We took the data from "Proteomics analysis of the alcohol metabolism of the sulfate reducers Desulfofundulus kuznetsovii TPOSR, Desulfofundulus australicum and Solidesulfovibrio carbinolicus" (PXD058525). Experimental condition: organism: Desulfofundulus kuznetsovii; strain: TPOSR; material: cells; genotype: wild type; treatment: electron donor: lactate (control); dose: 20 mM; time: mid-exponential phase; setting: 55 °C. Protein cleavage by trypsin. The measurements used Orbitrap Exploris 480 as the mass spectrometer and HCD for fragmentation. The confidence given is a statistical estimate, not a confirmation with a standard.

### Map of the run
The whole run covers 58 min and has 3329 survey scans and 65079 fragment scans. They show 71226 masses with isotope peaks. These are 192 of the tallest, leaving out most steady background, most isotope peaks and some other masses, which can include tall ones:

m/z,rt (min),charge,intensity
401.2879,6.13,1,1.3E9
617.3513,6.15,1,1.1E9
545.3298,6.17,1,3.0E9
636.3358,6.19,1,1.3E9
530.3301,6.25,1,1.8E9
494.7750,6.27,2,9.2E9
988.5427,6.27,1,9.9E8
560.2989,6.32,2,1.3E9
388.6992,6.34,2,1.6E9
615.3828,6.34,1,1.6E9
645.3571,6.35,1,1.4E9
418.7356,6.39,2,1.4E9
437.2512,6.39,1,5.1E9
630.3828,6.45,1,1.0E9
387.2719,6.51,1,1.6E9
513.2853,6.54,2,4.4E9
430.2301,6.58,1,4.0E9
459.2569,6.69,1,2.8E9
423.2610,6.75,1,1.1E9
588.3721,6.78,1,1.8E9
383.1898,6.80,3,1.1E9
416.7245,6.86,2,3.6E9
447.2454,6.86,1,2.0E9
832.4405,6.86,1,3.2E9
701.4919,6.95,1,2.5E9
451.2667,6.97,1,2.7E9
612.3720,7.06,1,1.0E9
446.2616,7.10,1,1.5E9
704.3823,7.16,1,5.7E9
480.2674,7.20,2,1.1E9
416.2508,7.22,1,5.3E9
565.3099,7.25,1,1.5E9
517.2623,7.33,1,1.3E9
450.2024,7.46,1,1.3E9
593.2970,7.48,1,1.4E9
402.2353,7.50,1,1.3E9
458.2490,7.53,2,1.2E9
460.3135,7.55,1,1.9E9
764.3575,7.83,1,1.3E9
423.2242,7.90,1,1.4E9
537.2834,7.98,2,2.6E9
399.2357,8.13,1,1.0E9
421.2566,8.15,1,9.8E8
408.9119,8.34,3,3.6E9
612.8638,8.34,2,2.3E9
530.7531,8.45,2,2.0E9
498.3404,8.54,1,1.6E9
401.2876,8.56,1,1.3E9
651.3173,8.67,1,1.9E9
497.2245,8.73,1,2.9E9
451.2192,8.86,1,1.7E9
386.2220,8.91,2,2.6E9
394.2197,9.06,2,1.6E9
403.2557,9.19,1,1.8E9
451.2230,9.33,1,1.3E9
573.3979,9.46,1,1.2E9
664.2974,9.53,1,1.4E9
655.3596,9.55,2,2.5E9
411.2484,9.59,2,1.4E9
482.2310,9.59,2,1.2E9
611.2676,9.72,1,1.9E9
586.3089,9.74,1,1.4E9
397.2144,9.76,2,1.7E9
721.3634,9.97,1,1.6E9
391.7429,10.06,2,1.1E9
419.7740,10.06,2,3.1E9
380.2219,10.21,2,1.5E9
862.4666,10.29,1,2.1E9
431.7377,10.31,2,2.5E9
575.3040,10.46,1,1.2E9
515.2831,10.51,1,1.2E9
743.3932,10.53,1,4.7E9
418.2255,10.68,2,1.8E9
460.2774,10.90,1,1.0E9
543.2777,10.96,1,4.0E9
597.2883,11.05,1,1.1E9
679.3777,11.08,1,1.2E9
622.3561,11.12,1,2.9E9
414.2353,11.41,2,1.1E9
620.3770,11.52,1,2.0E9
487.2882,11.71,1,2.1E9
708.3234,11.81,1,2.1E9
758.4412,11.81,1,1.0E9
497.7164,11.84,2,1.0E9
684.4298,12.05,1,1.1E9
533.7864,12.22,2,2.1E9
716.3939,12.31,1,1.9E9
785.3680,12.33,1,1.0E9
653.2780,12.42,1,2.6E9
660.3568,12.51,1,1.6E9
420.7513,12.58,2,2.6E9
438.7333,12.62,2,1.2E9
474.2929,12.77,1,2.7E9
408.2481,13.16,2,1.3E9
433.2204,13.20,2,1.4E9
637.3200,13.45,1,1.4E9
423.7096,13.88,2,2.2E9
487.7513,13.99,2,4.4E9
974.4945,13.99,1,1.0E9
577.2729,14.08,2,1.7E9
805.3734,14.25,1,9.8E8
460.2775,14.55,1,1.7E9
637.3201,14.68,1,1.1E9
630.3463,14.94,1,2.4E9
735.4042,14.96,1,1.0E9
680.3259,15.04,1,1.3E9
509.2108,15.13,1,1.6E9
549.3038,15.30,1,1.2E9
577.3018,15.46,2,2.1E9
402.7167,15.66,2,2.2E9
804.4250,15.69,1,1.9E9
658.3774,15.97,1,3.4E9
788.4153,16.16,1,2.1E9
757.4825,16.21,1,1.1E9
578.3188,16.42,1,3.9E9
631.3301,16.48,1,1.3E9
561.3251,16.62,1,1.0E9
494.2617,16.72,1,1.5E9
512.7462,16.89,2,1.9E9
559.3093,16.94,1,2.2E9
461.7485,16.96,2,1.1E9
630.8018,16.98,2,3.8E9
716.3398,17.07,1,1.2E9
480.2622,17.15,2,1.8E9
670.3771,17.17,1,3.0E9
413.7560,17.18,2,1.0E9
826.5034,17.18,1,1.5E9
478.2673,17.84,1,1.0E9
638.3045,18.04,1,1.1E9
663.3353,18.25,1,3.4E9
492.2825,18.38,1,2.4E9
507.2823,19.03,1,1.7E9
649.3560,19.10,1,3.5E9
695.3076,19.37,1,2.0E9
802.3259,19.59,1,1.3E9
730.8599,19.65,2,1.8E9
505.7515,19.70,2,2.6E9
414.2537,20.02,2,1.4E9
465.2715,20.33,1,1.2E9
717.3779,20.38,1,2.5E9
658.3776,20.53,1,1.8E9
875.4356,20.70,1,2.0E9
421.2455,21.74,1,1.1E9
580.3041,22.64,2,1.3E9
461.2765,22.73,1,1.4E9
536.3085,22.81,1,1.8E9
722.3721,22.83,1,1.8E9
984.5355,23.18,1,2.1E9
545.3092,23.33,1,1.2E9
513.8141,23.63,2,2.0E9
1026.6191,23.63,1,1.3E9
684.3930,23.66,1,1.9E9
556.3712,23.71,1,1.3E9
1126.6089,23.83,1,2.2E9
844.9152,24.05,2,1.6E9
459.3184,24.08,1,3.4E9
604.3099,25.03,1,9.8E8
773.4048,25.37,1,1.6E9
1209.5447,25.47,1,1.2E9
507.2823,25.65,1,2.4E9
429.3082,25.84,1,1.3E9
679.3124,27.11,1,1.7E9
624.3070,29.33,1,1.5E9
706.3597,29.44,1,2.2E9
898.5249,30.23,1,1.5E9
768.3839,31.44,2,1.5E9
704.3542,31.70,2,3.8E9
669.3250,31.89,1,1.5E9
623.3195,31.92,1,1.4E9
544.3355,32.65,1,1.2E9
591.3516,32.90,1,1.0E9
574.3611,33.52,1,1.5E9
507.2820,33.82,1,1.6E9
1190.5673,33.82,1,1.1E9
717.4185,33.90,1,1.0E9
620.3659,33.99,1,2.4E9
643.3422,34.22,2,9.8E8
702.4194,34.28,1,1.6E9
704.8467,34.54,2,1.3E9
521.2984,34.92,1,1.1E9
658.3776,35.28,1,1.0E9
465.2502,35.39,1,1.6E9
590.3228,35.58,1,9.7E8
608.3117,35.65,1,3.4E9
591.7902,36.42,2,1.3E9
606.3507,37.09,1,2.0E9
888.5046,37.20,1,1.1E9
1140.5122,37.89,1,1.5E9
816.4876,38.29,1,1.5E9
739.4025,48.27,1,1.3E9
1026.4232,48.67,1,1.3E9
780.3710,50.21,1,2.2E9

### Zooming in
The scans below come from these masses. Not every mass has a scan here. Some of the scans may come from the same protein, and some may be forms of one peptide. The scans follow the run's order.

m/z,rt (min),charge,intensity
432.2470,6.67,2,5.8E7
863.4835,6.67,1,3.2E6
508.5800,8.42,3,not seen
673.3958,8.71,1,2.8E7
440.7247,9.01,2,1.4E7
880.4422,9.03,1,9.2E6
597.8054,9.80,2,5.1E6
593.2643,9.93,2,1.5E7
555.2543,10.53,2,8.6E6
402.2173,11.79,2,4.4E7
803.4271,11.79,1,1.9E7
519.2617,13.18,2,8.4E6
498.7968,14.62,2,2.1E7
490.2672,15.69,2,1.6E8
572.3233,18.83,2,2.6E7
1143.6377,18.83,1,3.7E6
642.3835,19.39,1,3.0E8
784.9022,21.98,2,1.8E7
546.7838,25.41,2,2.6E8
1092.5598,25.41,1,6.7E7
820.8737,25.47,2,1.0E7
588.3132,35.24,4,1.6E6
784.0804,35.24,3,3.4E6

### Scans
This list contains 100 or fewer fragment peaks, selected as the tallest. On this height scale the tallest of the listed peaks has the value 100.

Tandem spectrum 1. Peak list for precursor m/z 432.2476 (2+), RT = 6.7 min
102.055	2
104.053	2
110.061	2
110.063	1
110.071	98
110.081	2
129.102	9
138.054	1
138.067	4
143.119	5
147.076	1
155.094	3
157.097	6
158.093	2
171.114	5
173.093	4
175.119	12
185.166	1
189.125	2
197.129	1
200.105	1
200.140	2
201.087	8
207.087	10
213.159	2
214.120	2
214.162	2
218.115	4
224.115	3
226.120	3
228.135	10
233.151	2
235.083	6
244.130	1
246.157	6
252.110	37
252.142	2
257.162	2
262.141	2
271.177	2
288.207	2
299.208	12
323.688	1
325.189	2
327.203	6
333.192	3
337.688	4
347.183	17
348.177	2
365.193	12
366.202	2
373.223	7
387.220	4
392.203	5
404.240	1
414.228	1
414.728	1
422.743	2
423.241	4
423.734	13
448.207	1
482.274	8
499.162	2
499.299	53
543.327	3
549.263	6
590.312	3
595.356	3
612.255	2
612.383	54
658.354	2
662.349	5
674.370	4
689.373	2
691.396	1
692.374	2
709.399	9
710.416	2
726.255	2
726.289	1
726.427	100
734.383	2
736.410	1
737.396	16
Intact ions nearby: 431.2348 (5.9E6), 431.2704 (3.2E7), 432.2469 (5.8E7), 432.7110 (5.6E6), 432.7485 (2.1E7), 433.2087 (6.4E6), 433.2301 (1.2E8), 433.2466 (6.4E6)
What it could be:
1. HNLPQVR (confidence 90%)
Peaks accounted for: 175.12 [y(1)+] | 499.30 [y(4)+] | 612.38 [y(5)+] | 726.43 [y(6)+] | 252.11 [b(2)+] | 365.19 [b(3)+] | 689.37 [b(6)+] | 158.09 [y(1)-NH3+] | 257.16 [y(2)-NH3+] | 482.27 [y(4)-NH3+] | 595.36 [y(5)-NH3+] | 709.40 [y(6)-NH3+] | 235.08 [b(2)-NH3+] | 347.18 [b(3)-H2O+] | 224.12 [a(2)+] | 423.24 [parent-H2O++] | 423.73 [parent-NH3++] | 200.14 [NL-CO internal] | 226.12 [PQ internal] | 228.14 [NL internal] | 325.19 [NLP internal] | 110.07 [imm. H]

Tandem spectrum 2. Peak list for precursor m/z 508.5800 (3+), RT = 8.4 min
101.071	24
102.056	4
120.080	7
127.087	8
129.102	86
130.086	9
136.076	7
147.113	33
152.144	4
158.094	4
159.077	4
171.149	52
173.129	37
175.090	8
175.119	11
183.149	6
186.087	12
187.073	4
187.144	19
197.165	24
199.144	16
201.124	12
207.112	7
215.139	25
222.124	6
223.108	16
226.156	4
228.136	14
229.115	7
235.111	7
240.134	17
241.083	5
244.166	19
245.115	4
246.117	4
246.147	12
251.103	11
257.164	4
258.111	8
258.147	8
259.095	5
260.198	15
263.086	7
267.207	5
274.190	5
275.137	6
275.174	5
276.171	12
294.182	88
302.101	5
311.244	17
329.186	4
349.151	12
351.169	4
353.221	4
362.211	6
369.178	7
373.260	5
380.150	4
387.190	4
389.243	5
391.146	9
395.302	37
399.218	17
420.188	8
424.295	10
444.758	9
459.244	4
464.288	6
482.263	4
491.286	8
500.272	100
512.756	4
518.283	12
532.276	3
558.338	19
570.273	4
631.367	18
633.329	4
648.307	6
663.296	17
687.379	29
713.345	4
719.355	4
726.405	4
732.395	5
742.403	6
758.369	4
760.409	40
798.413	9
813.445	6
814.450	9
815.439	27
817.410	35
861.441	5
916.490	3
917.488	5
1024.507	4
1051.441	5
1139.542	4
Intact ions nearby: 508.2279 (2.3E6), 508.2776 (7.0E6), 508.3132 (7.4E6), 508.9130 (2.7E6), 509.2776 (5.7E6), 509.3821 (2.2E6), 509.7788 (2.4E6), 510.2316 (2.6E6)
What it could be:
1. VVDADYEVKDDQK (confidence 90%)
Peaks accounted for: 147.11 [y(1)+] | 275.17 [y(2)+] | 633.33 [y(5)+] | 732.40 [y(6)+] | 861.44 [y(7)+] | 1024.51 [y(8)+] | 512.76 [y(8)++] | 1139.54 [y(9)+] | 570.27 [y(9)++] | 199.14 [b(2)+] | 663.30 [b(6)+] | 129.10 [y(1)-H2O+] | 130.09 [y(1)-NH3+] | 257.16 [y(2)-H2O+] | 258.15 [y(2)-NH3+] | 171.15 [a(2)+] | 101.07 [imm. Q] | 102.06 [imm. E] | 136.08 [imm. Y]

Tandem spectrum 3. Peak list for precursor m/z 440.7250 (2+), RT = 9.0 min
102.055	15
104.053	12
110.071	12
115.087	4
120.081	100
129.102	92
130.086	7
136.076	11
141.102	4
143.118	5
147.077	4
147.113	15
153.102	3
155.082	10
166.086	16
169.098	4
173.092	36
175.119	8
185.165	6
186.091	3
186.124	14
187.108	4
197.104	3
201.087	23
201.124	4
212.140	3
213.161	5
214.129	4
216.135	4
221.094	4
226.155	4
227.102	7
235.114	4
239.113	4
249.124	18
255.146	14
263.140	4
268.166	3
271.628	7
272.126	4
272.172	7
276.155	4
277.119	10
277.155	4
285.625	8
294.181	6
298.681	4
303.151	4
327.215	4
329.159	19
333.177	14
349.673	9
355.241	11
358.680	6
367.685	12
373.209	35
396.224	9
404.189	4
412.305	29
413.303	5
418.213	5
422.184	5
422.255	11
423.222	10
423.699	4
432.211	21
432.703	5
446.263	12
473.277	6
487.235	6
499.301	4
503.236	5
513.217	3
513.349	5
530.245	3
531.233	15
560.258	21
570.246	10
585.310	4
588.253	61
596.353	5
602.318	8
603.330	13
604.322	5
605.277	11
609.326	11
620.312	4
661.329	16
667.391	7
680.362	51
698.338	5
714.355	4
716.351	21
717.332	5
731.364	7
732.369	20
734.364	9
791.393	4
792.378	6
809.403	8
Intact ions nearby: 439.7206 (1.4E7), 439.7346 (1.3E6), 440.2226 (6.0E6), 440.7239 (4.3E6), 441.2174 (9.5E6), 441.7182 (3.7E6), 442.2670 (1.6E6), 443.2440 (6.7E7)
What it could be:
1. AEAYLGEK (confidence 99%)
Peaks accounted for: 147.11 [y(1)+] | 276.16 [y(2)+] | 333.18 [y(3)+] | 446.26 [y(4)+] | 609.33 [y(5)+] | 680.36 [y(6)+] | 809.40 [y(7)+] | 201.09 [b(2)+] | 272.13 [b(3)+] | 129.10 [y(1)-H2O+] | 130.09 [y(1)-NH3+] | 791.39 [y(7)-H2O+] | 792.38 [y(7)-NH3+] | 173.09 [a(2)+] | 432.21 [parent-NH3++] | 102.06 [imm. E] | 136.08 [imm. Y]

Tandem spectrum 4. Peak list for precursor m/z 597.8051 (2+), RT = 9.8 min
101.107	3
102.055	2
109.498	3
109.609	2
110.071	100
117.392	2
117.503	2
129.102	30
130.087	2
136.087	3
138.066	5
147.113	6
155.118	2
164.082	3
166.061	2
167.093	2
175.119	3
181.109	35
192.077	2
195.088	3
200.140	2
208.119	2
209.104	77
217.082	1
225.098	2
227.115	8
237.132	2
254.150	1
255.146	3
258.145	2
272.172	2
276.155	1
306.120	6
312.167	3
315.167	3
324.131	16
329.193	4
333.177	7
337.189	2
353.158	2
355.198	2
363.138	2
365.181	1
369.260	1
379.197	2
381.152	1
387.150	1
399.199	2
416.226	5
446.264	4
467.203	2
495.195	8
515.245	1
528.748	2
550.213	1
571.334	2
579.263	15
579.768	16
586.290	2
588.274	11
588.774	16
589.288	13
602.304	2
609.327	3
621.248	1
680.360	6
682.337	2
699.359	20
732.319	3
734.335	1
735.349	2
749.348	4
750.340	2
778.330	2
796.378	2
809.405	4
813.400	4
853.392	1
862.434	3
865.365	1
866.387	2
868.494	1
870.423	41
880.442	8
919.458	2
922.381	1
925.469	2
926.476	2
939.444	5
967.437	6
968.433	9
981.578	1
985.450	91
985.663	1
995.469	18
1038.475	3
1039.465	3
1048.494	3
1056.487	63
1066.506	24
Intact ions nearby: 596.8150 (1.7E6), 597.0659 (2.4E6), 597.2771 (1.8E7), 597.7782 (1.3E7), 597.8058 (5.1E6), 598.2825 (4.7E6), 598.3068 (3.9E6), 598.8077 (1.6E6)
Against scan 3, the neutral mass is about 314.16 Da heavier. Shared peaks include that scan's y(1)+, y(2)+, y(3)+, y(4)+, y(5)+, y(6)+ and y(7)+. Shifted by that mass: that scan's b(2)+ to 515.25 (b(5)+ here), b(3)+ to 586.29 (b(6)+ here).
What it could be:
1. KADAEAYLGEK (confidence 99%)
Peaks accounted for: 147.11 [y(1)+] | 276.16 [y(2)+] | 333.18 [y(3)+] | 446.26 [y(4)+] | 609.33 [y(5)+] | 680.36 [y(6)+] | 809.41 [y(7)+] | 880.44 [y(8)+] | 995.47 [y(9)+] | 1066.51 [y(10)+] | 200.14 [b(2)+] | 315.17 [b(3)+] | 515.25 [b(5)+] | 586.29 [b(6)+] | 749.35 [b(7)+] | 862.43 [b(8)+] | 919.46 [b(9)+] | 1048.49 [b(10)+] | 129.10 [y(1)-H2O+] | 130.09 [y(1)-NH3+] | 258.15 [y(2)-H2O+] | 732.32 [b(7)-NH3+] | 101.11 [a(1)+] | 589.29 [parent-NH3++] | 102.06 [imm. E]

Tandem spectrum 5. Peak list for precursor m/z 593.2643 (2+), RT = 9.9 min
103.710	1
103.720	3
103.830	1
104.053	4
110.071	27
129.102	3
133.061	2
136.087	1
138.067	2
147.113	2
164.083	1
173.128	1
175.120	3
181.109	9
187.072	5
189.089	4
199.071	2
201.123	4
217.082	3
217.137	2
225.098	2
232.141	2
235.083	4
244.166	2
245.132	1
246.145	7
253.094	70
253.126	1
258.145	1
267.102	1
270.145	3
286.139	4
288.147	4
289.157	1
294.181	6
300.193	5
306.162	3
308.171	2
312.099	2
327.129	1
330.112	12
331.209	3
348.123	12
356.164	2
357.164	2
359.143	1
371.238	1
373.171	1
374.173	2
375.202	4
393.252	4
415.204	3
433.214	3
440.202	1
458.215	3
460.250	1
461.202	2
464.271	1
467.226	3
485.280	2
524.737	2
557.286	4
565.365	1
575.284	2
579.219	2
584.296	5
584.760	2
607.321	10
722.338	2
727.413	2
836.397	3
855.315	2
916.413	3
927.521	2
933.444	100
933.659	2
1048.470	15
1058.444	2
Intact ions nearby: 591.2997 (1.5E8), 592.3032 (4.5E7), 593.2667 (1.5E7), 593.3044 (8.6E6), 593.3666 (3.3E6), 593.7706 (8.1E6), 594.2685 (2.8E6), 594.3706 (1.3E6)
What it could be:
1. HDPNDFEVGR (confidence 90%)
Peaks accounted for: 175.12 [y(1)+] | 232.14 [y(2)+] | 331.21 [y(3)+] | 460.25 [y(4)+] | 607.32 [y(5)+] | 836.40 [y(7)+] | 933.44 [y(8)+] | 467.23 [y(8)++] | 1048.47 [y(9)+] | 524.74 [y(9)++] | 253.09 [b(2)+] | 579.22 [b(5)+] | 916.41 [y(8)-NH3+] | 458.22 [y(8)-H2O++] | 235.08 [b(2)-H2O+] | 225.10 [a(2)+] | 584.76 [parent-NH3++] | 286.14 [EVG internal] | 327.13 [DPN internal] | 110.07 [imm. H]

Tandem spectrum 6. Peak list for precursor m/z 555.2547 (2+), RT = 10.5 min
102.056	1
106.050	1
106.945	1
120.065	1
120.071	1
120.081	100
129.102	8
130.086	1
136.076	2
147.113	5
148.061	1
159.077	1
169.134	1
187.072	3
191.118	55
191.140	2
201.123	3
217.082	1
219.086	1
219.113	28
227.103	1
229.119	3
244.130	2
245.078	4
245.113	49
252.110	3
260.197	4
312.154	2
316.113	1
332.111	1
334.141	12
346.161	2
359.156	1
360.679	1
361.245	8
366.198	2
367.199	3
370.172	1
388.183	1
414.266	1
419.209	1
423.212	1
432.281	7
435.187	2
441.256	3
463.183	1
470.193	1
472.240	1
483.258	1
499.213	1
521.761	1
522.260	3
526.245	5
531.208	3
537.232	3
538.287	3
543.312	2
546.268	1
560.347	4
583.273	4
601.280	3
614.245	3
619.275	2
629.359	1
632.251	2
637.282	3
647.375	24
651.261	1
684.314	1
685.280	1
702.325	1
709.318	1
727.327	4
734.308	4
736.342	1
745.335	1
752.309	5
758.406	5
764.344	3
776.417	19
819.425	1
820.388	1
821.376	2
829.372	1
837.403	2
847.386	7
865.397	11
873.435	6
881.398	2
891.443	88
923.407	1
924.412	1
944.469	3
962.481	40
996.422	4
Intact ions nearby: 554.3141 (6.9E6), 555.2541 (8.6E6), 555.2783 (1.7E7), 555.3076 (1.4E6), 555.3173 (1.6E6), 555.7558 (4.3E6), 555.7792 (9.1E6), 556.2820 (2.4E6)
What it could be:
1. IDDKEYTPE (confidence 99%)
Peaks accounted for: 148.06 [y(1)+] | 245.11 [y(2)+] | 346.16 [y(3)+] | 881.40 [y(7)+] | 996.42 [y(8)+] | 229.12 [b(2)+] | 472.24 [b(4)+] | 601.28 [b(5)+] | 764.34 [b(6)+] | 865.40 [b(7)+] | 227.10 [y(2)-H2O+] | 583.27 [b(5)-H2O+] | 847.39 [b(7)-H2O+] | 201.12 [a(2)+] | 837.40 [a(7)+] | 102.06 [imm. E] | 136.08 [imm. Y]

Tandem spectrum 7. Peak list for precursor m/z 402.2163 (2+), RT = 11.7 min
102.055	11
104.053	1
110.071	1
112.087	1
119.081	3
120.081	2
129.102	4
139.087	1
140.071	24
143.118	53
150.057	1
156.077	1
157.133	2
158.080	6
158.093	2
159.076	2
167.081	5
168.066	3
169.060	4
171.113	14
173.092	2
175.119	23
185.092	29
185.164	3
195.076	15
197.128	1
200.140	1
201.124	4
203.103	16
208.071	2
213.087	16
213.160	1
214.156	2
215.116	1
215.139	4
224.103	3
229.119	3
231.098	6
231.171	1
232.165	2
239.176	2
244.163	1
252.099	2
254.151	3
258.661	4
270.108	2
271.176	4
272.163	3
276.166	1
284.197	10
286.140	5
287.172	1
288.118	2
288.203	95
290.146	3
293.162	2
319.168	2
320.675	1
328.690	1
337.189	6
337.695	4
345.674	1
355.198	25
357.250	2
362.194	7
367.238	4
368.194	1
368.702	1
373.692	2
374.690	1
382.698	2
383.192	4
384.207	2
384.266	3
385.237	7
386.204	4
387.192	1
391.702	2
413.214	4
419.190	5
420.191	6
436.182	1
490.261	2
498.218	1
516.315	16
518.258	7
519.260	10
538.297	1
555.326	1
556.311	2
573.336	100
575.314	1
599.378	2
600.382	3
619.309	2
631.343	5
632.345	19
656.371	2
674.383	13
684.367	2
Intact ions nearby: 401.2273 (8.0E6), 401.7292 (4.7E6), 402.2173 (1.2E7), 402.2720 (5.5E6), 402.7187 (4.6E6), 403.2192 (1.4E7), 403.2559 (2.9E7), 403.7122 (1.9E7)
What it could be:
1. ETGIDLR (confidence 95%)
Peaks accounted for: 175.12 [y(1)+] | 288.20 [y(2)+] | 516.32 [y(4)+] | 258.66 [y(4)++] | 573.34 [y(5)+] | 287.17 [y(5)++] | 674.38 [y(6)+] | 337.70 [y(6)++] | 231.10 [b(2)+] | 288.12 [b(3)+] | 158.09 [y(1)-NH3+] | 271.18 [y(2)-NH3+] | 386.20 [y(3)-NH3+] | 555.33 [y(5)-H2O+] | 556.31 [y(5)-NH3+] | 656.37 [y(6)-H2O+] | 328.69 [y(6)-H2O++] | 213.09 [b(2)-H2O+] | 270.11 [b(3)-H2O+] | 383.19 [b(4)-H2O+] | 498.22 [b(5)-H2O+] | 102.06 [a(1)+] | 203.10 [a(2)+] | 143.12 [GI-CO internal] | 159.08 [TG internal] | 171.11 [GI internal] | 201.12 [ID-CO internal] | 229.12 [ID internal] | 254.15 [TGI-H2O internal] | 272.16 [TGI internal] | 286.14 [GID internal] | 112.09 [imm. R-NH3]

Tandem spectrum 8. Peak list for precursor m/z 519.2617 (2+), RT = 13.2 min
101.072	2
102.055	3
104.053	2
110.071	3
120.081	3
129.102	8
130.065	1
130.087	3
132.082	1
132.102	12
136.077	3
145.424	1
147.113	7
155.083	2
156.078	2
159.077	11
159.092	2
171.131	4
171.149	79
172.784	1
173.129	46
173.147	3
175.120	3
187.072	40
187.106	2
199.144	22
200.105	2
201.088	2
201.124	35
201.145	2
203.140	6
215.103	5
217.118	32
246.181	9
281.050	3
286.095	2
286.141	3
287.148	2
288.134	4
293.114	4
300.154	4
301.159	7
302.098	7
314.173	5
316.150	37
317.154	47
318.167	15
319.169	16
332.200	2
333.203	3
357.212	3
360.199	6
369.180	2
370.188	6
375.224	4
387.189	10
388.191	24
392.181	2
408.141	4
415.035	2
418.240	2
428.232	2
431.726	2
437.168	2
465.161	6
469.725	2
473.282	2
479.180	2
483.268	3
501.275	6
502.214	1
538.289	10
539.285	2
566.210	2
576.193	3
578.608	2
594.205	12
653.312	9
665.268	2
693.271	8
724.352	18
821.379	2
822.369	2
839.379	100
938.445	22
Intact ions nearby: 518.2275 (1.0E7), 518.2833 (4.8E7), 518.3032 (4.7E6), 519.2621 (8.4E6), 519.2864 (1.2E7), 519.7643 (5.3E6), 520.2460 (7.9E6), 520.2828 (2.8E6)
Against scan 2, this peptide measures about 486.21 Da lighter. Recurring here: that scan's b(2)+ and y(1)+. Shifted by that mass: that scan's y(6)+ to 246.18 (y(2)+ here), y(7)+ to 375.22 (y(3)+ here), y(8)+ to 538.29 (y(4)+ here).
What it could be:
1. VVDADYEVK (confidence 99%)
Peaks accounted for: 147.11 [y(1)+] | 246.18 [y(2)+] | 375.22 [y(3)+] | 538.29 [y(4)+] | 653.31 [y(5)+] | 724.35 [y(6)+] | 839.38 [y(7)+] | 938.45 [y(8)+] | 469.73 [y(8)++] | 199.14 [b(2)+] | 314.17 [b(3)+] | 129.10 [y(1)-H2O+] | 130.09 [y(1)-NH3+] | 357.21 [y(3)-H2O+] | 171.15 [a(2)+] | 286.14 [VDA internal] | 302.10 [DAD internal] | 392.18 [YEV internal] | 408.14 [DYE internal] | 465.16 [DADY internal] | 479.18 [ADYE internal] | 102.06 [imm. E] | 136.08 [imm. Y]

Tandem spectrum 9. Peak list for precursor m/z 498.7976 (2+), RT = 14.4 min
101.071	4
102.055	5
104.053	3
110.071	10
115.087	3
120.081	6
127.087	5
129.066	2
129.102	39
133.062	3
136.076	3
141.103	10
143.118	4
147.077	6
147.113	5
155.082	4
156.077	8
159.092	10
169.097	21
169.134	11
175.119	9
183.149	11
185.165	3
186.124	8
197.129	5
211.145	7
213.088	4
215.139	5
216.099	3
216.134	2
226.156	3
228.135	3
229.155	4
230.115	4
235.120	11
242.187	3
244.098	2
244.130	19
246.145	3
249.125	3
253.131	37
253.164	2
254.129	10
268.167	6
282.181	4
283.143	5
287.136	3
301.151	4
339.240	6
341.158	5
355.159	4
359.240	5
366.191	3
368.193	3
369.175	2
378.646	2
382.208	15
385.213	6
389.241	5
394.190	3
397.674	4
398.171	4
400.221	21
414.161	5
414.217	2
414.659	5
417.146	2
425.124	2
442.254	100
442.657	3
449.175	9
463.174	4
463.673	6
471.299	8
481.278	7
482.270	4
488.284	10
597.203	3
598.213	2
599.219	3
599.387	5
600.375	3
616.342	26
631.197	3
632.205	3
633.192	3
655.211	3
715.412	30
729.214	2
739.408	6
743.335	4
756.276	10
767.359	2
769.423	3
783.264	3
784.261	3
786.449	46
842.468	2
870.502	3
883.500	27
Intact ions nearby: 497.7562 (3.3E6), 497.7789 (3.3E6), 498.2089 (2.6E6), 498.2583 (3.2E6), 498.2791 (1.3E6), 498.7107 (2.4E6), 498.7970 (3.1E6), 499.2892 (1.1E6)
What it could be:
1. IPAVQEAIR (confidence 99%)
Peaks accounted for: 175.12 [y(1)+] | 359.24 [y(3)+] | 488.28 [y(4)+] | 616.34 [y(5)+] | 715.41 [y(6)+] | 786.45 [y(7)+] | 883.50 [y(8)+] | 442.25 [y(8)++] | 211.15 [b(2)+] | 282.18 [b(3)+] | 769.42 [y(7)-NH3+] | 385.21 [y(7)-NH3++] | 183.15 [a(2)+] | 268.17 [PAV internal] | 101.07 [imm. Q] | 102.06 [imm. E]

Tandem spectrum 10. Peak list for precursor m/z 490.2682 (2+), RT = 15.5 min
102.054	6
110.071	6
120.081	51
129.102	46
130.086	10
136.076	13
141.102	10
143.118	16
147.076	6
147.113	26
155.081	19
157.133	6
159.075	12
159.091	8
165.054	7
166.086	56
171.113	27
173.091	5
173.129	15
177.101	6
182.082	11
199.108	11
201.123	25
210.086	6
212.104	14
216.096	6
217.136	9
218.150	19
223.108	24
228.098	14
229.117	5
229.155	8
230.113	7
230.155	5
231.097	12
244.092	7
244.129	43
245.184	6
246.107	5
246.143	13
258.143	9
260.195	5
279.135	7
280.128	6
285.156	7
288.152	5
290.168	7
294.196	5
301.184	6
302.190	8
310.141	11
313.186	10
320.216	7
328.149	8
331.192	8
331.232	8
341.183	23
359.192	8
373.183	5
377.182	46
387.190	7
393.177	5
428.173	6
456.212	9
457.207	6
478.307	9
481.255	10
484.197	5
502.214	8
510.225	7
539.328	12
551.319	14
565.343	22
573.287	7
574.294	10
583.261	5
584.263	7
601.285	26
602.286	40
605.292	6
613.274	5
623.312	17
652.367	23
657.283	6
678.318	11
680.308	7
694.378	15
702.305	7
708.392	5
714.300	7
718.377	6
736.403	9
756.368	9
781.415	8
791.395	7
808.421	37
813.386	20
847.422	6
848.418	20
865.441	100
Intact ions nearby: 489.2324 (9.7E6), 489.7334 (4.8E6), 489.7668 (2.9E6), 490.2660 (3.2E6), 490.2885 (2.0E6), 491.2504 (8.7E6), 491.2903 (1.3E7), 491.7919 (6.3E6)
What it could be:
1. LGNESFLAK picked at isotope +1 (confidence 99%)
Peaks accounted for: 147.11 [y(1)+] | 218.15 [y(2)+] | 331.23 [y(3)+] | 478.31 [y(4)+] | 694.38 [y(6)+] | 808.42 [y(7)+] | 865.44 [y(8)+] | 171.11 [b(2)+] | 285.16 [b(3)+] | 129.10 [y(1)-H2O+] | 130.09 [y(1)-NH3+] | 201.12 [y(2)-NH3+] | 791.40 [y(7)-NH3+] | 848.42 [y(8)-NH3+] | 143.12 [a(2)+] | 481.26 [parent-NH3++] | 102.05 [imm. E] | 120.08 [imm. F]

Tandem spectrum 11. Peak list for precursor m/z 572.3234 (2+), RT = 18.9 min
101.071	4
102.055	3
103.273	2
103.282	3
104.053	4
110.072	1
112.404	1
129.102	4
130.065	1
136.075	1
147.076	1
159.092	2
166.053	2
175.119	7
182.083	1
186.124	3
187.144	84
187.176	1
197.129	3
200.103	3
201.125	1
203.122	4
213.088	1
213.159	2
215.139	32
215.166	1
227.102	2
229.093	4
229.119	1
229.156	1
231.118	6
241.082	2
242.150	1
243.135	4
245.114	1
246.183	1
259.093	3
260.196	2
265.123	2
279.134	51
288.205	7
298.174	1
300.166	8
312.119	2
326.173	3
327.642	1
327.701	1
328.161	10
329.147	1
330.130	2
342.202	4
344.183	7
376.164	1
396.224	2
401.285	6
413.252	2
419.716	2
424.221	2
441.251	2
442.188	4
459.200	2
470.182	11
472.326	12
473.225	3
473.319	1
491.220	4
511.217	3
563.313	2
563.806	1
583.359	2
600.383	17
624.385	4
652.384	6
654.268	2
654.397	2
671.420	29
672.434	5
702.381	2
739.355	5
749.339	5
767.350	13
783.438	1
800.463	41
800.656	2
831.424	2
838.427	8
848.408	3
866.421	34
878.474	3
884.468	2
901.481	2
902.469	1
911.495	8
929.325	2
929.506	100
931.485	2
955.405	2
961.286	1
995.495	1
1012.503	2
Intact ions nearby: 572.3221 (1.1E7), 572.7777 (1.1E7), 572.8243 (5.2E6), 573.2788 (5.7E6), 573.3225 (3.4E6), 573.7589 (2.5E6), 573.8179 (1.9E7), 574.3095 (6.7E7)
What it could be:
1. TLEEAQAIIR (confidence 99%)
Peaks accounted for: 175.12 [y(1)+] | 288.21 [y(2)+] | 401.29 [y(3)+] | 472.33 [y(4)+] | 600.38 [y(5)+] | 671.42 [y(6)+] | 800.46 [y(7)+] | 929.51 [y(8)+] | 215.14 [b(2)+] | 344.18 [b(3)+] | 473.23 [b(4)+] | 583.36 [y(5)-NH3+] | 654.40 [y(6)-NH3+] | 327.70 [y(6)-NH3++] | 783.44 [y(7)-NH3+] | 911.50 [y(8)-H2O+] | 197.13 [b(2)-H2O+] | 326.17 [b(3)-H2O+] | 838.43 [b(8)-H2O+] | 187.14 [a(2)+] | 563.31 [parent-H2O++] | 563.81 [parent-NH3++] | 200.10 [AQ internal] | 241.08 [EE-H2O internal] | 243.14 [LE internal] | 259.09 [EE internal] | 312.12 [EEA-H2O internal] | 329.15 [EAQ internal] | 330.13 [EEA internal] | 101.07 [imm. Q] | 102.06 [imm. E]

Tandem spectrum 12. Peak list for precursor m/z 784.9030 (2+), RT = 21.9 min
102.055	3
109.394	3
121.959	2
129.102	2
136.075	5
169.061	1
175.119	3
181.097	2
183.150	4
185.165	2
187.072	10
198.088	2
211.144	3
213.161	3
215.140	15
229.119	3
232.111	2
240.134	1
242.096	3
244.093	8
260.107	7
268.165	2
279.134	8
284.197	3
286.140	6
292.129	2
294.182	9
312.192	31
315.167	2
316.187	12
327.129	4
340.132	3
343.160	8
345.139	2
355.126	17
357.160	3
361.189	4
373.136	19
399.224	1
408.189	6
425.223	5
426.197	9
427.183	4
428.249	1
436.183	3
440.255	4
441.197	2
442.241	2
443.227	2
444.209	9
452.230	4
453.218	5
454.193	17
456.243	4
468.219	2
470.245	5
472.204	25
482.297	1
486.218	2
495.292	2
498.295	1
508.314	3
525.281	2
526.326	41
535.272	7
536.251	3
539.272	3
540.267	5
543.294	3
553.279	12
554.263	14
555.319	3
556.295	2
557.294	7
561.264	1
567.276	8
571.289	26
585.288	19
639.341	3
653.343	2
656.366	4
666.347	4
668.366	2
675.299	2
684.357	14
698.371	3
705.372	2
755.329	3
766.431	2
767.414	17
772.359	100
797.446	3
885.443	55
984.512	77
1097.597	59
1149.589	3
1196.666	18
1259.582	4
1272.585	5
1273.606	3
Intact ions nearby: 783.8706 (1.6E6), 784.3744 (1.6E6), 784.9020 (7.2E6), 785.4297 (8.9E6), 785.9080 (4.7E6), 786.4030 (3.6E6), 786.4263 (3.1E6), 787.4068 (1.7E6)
What it could be:
1. EGGEVIVIPNAEGER (confidence 99%)
Peaks accounted for: 175.12 [y(1)+] | 561.26 [y(5)+] | 772.36 [y(7)+] | 885.44 [y(8)+] | 443.23 [y(8)++] | 984.51 [y(9)+] | 1097.60 [y(10)+] | 1196.67 [y(11)+] | 187.07 [b(2)+] | 244.09 [b(3)+] | 373.14 [b(4)+] | 472.20 [b(5)+] | 585.29 [b(6)+] | 684.36 [b(7)+] | 797.45 [b(8)+] | 755.33 [y(7)-NH3+] | 169.06 [b(2)-H2O+] | 355.13 [b(4)-H2O+] | 454.19 [b(5)-H2O+] | 567.28 [b(6)-H2O+] | 666.35 [b(7)-H2O+] | 102.06 [a(1)+] | 345.14 [a(4)+] | 444.21 [a(5)+] | 557.29 [a(6)+] | 656.37 [a(7)+] | 183.15 [IP-CO internal] | 185.17 [VI-CO internal] | 211.14 [IP internal] | 213.16 [VI internal] | 229.12 [EV internal] | 286.14 [GEV internal] | 343.16 [GGEV internal] | 399.22 [GEVI internal]

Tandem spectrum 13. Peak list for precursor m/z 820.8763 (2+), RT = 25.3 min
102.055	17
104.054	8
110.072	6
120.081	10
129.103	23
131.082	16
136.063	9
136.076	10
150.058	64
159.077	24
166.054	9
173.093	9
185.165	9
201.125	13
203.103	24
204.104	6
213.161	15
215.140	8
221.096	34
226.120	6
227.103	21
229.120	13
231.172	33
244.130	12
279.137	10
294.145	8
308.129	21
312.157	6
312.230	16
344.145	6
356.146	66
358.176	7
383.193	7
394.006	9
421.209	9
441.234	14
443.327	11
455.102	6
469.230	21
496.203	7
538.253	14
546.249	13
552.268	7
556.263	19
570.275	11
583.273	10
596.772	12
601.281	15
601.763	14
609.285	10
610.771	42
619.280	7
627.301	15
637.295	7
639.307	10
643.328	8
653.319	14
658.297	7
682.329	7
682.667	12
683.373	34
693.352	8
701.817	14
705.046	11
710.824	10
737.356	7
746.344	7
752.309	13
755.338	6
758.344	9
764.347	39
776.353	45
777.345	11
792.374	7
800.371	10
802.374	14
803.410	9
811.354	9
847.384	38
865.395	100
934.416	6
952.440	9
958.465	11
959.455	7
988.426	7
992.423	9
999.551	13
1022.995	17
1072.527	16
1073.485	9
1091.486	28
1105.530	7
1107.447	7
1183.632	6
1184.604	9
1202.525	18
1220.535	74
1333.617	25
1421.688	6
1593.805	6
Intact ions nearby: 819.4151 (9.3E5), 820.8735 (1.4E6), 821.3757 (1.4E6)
Compared with scan 6, this peptide measures about 531.24 Da heavier. Shared peaks include that scan's b(2)+, b(5)+, b(6)+ and b(7)+. Shifted by that mass: scan 6's y(2)+ to 776.35 (y(7)+ here).
What it could be:
1. IDDKEYTPEEISAM (confidence 99%)
Peaks accounted for: 150.06 [y(1)+] | 221.10 [y(2)+] | 308.13 [y(3)+] | 421.21 [y(4)+] | 776.35 [y(7)+] | 229.12 [b(2)+] | 344.15 [b(3)+] | 601.28 [b(5)+] | 764.35 [b(6)+] | 865.40 [b(7)+] | 1091.49 [b(9)+] | 546.25 [b(9)++] | 1220.54 [b(10)+] | 610.77 [b(10)++] | 1333.62 [b(11)+] | 710.82 [b(12)++] | 746.34 [b(13)++] | 758.34 [y(7)-H2O+] | 583.27 [b(5)-H2O+] | 847.38 [b(7)-H2O+] | 1073.49 [b(9)-H2O+] | 1202.53 [b(10)-H2O+] | 601.76 [b(10)-H2O++] | 658.30 [b(11)-H2O++] | 701.82 [b(12)-H2O++] | 201.13 [a(2)+] | 131.08 [SA-CO internal] | 159.08 [SA internal] | 227.10 [PE internal] | 244.13 [DK internal] | 356.15 [PEE internal] | 469.23 [PEEI internal] | 556.26 [PEEIS internal] | 627.30 [PEEISA internal] | 102.06 [imm. E] | 104.05 [imm. M] | 136.08 [imm. Y]

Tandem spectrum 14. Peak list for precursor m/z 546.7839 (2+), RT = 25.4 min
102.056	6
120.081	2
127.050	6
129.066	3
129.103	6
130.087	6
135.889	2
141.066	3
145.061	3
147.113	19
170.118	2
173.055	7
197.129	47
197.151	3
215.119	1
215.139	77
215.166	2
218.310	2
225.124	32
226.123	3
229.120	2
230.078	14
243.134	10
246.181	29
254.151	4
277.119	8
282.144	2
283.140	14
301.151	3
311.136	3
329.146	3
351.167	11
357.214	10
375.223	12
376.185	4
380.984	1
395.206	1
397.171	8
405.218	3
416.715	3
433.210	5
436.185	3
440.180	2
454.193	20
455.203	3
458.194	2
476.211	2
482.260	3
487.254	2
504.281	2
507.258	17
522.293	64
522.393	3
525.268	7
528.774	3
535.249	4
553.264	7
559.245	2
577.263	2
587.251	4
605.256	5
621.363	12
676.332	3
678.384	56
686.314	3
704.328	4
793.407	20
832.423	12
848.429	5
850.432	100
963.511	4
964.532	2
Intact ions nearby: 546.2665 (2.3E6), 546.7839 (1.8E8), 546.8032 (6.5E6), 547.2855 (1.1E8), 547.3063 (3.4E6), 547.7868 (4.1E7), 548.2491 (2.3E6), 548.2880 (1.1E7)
What it could be:
1. ELGDGVFEVK (confidence 99%)
Peaks accounted for: 147.11 [y(1)+] | 246.18 [y(2)+] | 375.22 [y(3)+] | 522.29 [y(4)+] | 621.36 [y(5)+] | 678.38 [y(6)+] | 793.41 [y(7)+] | 850.43 [y(8)+] | 963.51 [y(9)+] | 482.26 [y(9)++] | 243.13 [b(2)+] | 129.10 [y(1)-H2O+] | 130.09 [y(1)-NH3+] | 357.21 [y(3)-H2O+] | 504.28 [y(4)-H2O+] | 832.42 [y(8)-H2O+] | 416.72 [y(8)-H2O++] | 225.12 [b(2)-H2O+] | 282.14 [b(3)-H2O+] | 397.17 [b(4)-H2O+] | 454.19 [b(5)-H2O+] | 553.26 [b(6)-H2O+] | 102.06 [a(1)+] | 215.14 [a(2)+] | 145.06 [GD-CO internal] | 173.06 [GD internal] | 229.12 [EV internal] | 230.08 [GDG internal] | 277.12 [FE internal] | 329.15 [GDGV internal] | 376.19 [VFE internal] | 433.21 [GVFE internal] | 120.08 [imm. F]

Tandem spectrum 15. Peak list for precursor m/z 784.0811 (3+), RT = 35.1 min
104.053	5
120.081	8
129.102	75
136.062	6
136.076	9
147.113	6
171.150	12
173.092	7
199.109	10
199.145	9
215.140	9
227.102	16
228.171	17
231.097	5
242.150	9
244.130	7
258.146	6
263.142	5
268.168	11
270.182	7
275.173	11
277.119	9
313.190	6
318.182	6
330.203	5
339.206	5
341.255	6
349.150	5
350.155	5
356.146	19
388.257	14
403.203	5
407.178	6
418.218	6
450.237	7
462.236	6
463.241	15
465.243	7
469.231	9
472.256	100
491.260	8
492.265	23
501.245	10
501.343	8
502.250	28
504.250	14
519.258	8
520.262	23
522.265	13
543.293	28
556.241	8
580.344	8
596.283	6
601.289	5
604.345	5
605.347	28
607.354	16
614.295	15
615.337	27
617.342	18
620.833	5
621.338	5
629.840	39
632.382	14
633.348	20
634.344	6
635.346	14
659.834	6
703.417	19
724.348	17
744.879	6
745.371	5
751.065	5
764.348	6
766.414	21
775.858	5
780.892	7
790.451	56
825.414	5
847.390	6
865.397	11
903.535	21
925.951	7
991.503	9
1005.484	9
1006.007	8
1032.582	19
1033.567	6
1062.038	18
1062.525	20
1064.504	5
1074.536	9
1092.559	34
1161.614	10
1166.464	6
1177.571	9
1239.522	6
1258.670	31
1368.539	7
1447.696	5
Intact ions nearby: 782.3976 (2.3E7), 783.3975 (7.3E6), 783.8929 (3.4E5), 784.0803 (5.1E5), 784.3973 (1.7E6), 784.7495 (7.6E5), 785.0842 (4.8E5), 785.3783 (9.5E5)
What it could be:
1. VKIDDKEYTPEEISAMILQK (confidence 99%)
Peaks accounted for: 147.11 [y(1)+] | 275.17 [y(2)+] | 388.26 [y(3)+] | 501.34 [y(4)+] | 632.38 [y(5)+] | 703.42 [y(6)+] | 790.45 [y(7)+] | 903.54 [y(8)+] | 1032.58 [y(9)+] | 1161.61 [y(10)+] | 1258.67 [y(11)+] | 629.84 [y(11)++] | 1005.48 [y(17)++] | 1062.04 [y(18)++] | 228.17 [b(2)+] | 341.26 [b(3)+] | 991.50 [b(8)+] | 1092.56 [b(9)+] | 659.83 [b(11)++] | 1447.70 [b(12)+] | 724.35 [b(12)++] | 780.89 [b(13)++] | 129.10 [y(1)-H2O+] | 258.15 [y(2)-NH3+] | 620.83 [y(11)-H2O++] | 621.34 [y(11)-NH3++] | 1074.54 [b(9)-H2O+] | 356.15 [PEE internal] | 403.20 [ISAM internal] | 469.23 [PEEI internal] | 104.05 [imm. M] | 136.08 [imm. Y]

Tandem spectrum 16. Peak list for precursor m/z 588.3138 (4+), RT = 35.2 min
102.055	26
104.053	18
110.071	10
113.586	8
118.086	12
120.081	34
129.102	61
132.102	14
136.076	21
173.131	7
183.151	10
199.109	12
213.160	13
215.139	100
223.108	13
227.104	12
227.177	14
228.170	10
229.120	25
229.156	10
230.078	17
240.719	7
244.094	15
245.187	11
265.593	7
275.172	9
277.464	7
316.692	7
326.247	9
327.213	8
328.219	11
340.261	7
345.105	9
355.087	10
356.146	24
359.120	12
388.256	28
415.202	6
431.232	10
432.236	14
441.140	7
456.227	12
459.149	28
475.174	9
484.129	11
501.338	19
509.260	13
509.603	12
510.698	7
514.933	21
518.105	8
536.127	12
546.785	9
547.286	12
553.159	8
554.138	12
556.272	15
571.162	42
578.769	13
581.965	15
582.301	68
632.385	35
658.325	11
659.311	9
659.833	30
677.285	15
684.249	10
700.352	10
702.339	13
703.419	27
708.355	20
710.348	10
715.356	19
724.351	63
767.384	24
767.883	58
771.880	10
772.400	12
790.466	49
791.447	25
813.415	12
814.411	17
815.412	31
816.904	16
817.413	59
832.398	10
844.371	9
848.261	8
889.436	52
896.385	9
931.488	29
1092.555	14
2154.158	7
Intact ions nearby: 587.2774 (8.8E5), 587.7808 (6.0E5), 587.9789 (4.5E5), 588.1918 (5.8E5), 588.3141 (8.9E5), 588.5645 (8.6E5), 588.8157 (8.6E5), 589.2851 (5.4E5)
The same neutral mass as scan 15, at another charge and at about the same time. The peaks in common include that scan's b(9)+, b(11)++, b(12)++, y(2)+, y(3)+, y(4)+, y(5)+ and y(6)+.
What it could be:
1. VKIDDKEYTPEEISAMILQK (confidence 90%)
Peaks accounted for: 275.17 [y(2)+] | 388.26 [y(3)+] | 501.34 [y(4)+] | 632.39 [y(5)+] | 316.69 [y(5)++] | 703.42 [y(6)+] | 708.36 [y(18)+++] | 228.17 [b(2)+] | 1092.56 [b(9)+] | 546.79 [b(9)++] | 659.83 [b(11)++] | 724.35 [b(12)++] | 129.10 [y(1)-H2O+] | 817.41 [y(14)-H2O++] | 715.36 [b(12)-H2O++] | 771.88 [b(13)-H2O++] | 815.41 [b(14)-H2O++] | 356.15 [PEE internal] | 102.06 [imm. E] | 104.05 [imm. M] | 136.08 [imm. Y] | 547.29 [b(9)++ 13C]

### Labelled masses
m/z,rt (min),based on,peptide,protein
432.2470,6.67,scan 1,HNLPQVR,valS
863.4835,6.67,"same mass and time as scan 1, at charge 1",HNLPQVR,valS
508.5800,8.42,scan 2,VVDADYEVKDDQK,dnaK
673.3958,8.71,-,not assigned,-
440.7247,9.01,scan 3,AEAYLGEK,dnaK
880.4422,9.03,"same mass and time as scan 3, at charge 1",AEAYLGEK,dnaK
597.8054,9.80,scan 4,KADAEAYLGEK,dnaK
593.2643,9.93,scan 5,HDPNDFEVGR,valS
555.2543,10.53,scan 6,IDDKEYTPE,dnaK
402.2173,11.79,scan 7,ETGIDLR,dnaK
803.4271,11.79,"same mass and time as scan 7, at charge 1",ETGIDLR,dnaK
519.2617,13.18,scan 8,VVDADYEVK,dnaK
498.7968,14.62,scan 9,IPAVQEAIR,dnaK
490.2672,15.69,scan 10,LGNESFLAK picked at isotope +1,valS
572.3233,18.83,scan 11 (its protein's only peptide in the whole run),TLEEAQAIIR,"Putative transposase, YhgA-like (A0A1M6MTU8) (rests on one peptide)"
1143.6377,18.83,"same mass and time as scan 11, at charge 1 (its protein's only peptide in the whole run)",TLEEAQAIIR,"Putative transposase, YhgA-like (A0A1M6MTU8) (rests on one peptide)"
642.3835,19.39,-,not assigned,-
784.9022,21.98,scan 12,EGGEVIVIPNAEGER,dnaK
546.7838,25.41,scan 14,ELGDGVFEVK,dnaK
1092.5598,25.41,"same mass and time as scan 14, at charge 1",ELGDGVFEVK,dnaK
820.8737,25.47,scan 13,IDDKEYTPEEISAM,dnaK
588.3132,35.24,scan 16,VKIDDKEYTPEEISAMILQK,dnaK
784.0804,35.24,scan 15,VKIDDKEYTPEEISAMILQK,dnaK

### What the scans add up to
- Scans 1, 5 and 10: 3 peptides of Valine--tRNA ligase (valS, A0A1M6FKP0, Desulfofundulus thermosubterraneus). These scans cover residues 279-288, 290-296 and 841-849 of its 881 residues.
- Scans 2, 3, 4, 6, 7, 8, 9, 12, 13, 14, 15 and 16: 11 peptides of Chaperone protein DnaK (dnaK, A0A1M6AB49, Desulfofundulus thermosubterraneus). These scans cover residues 20-34, 79-98, 100-110, 181-190, 218-224, 317-325 and 596-608 of its 608 residues.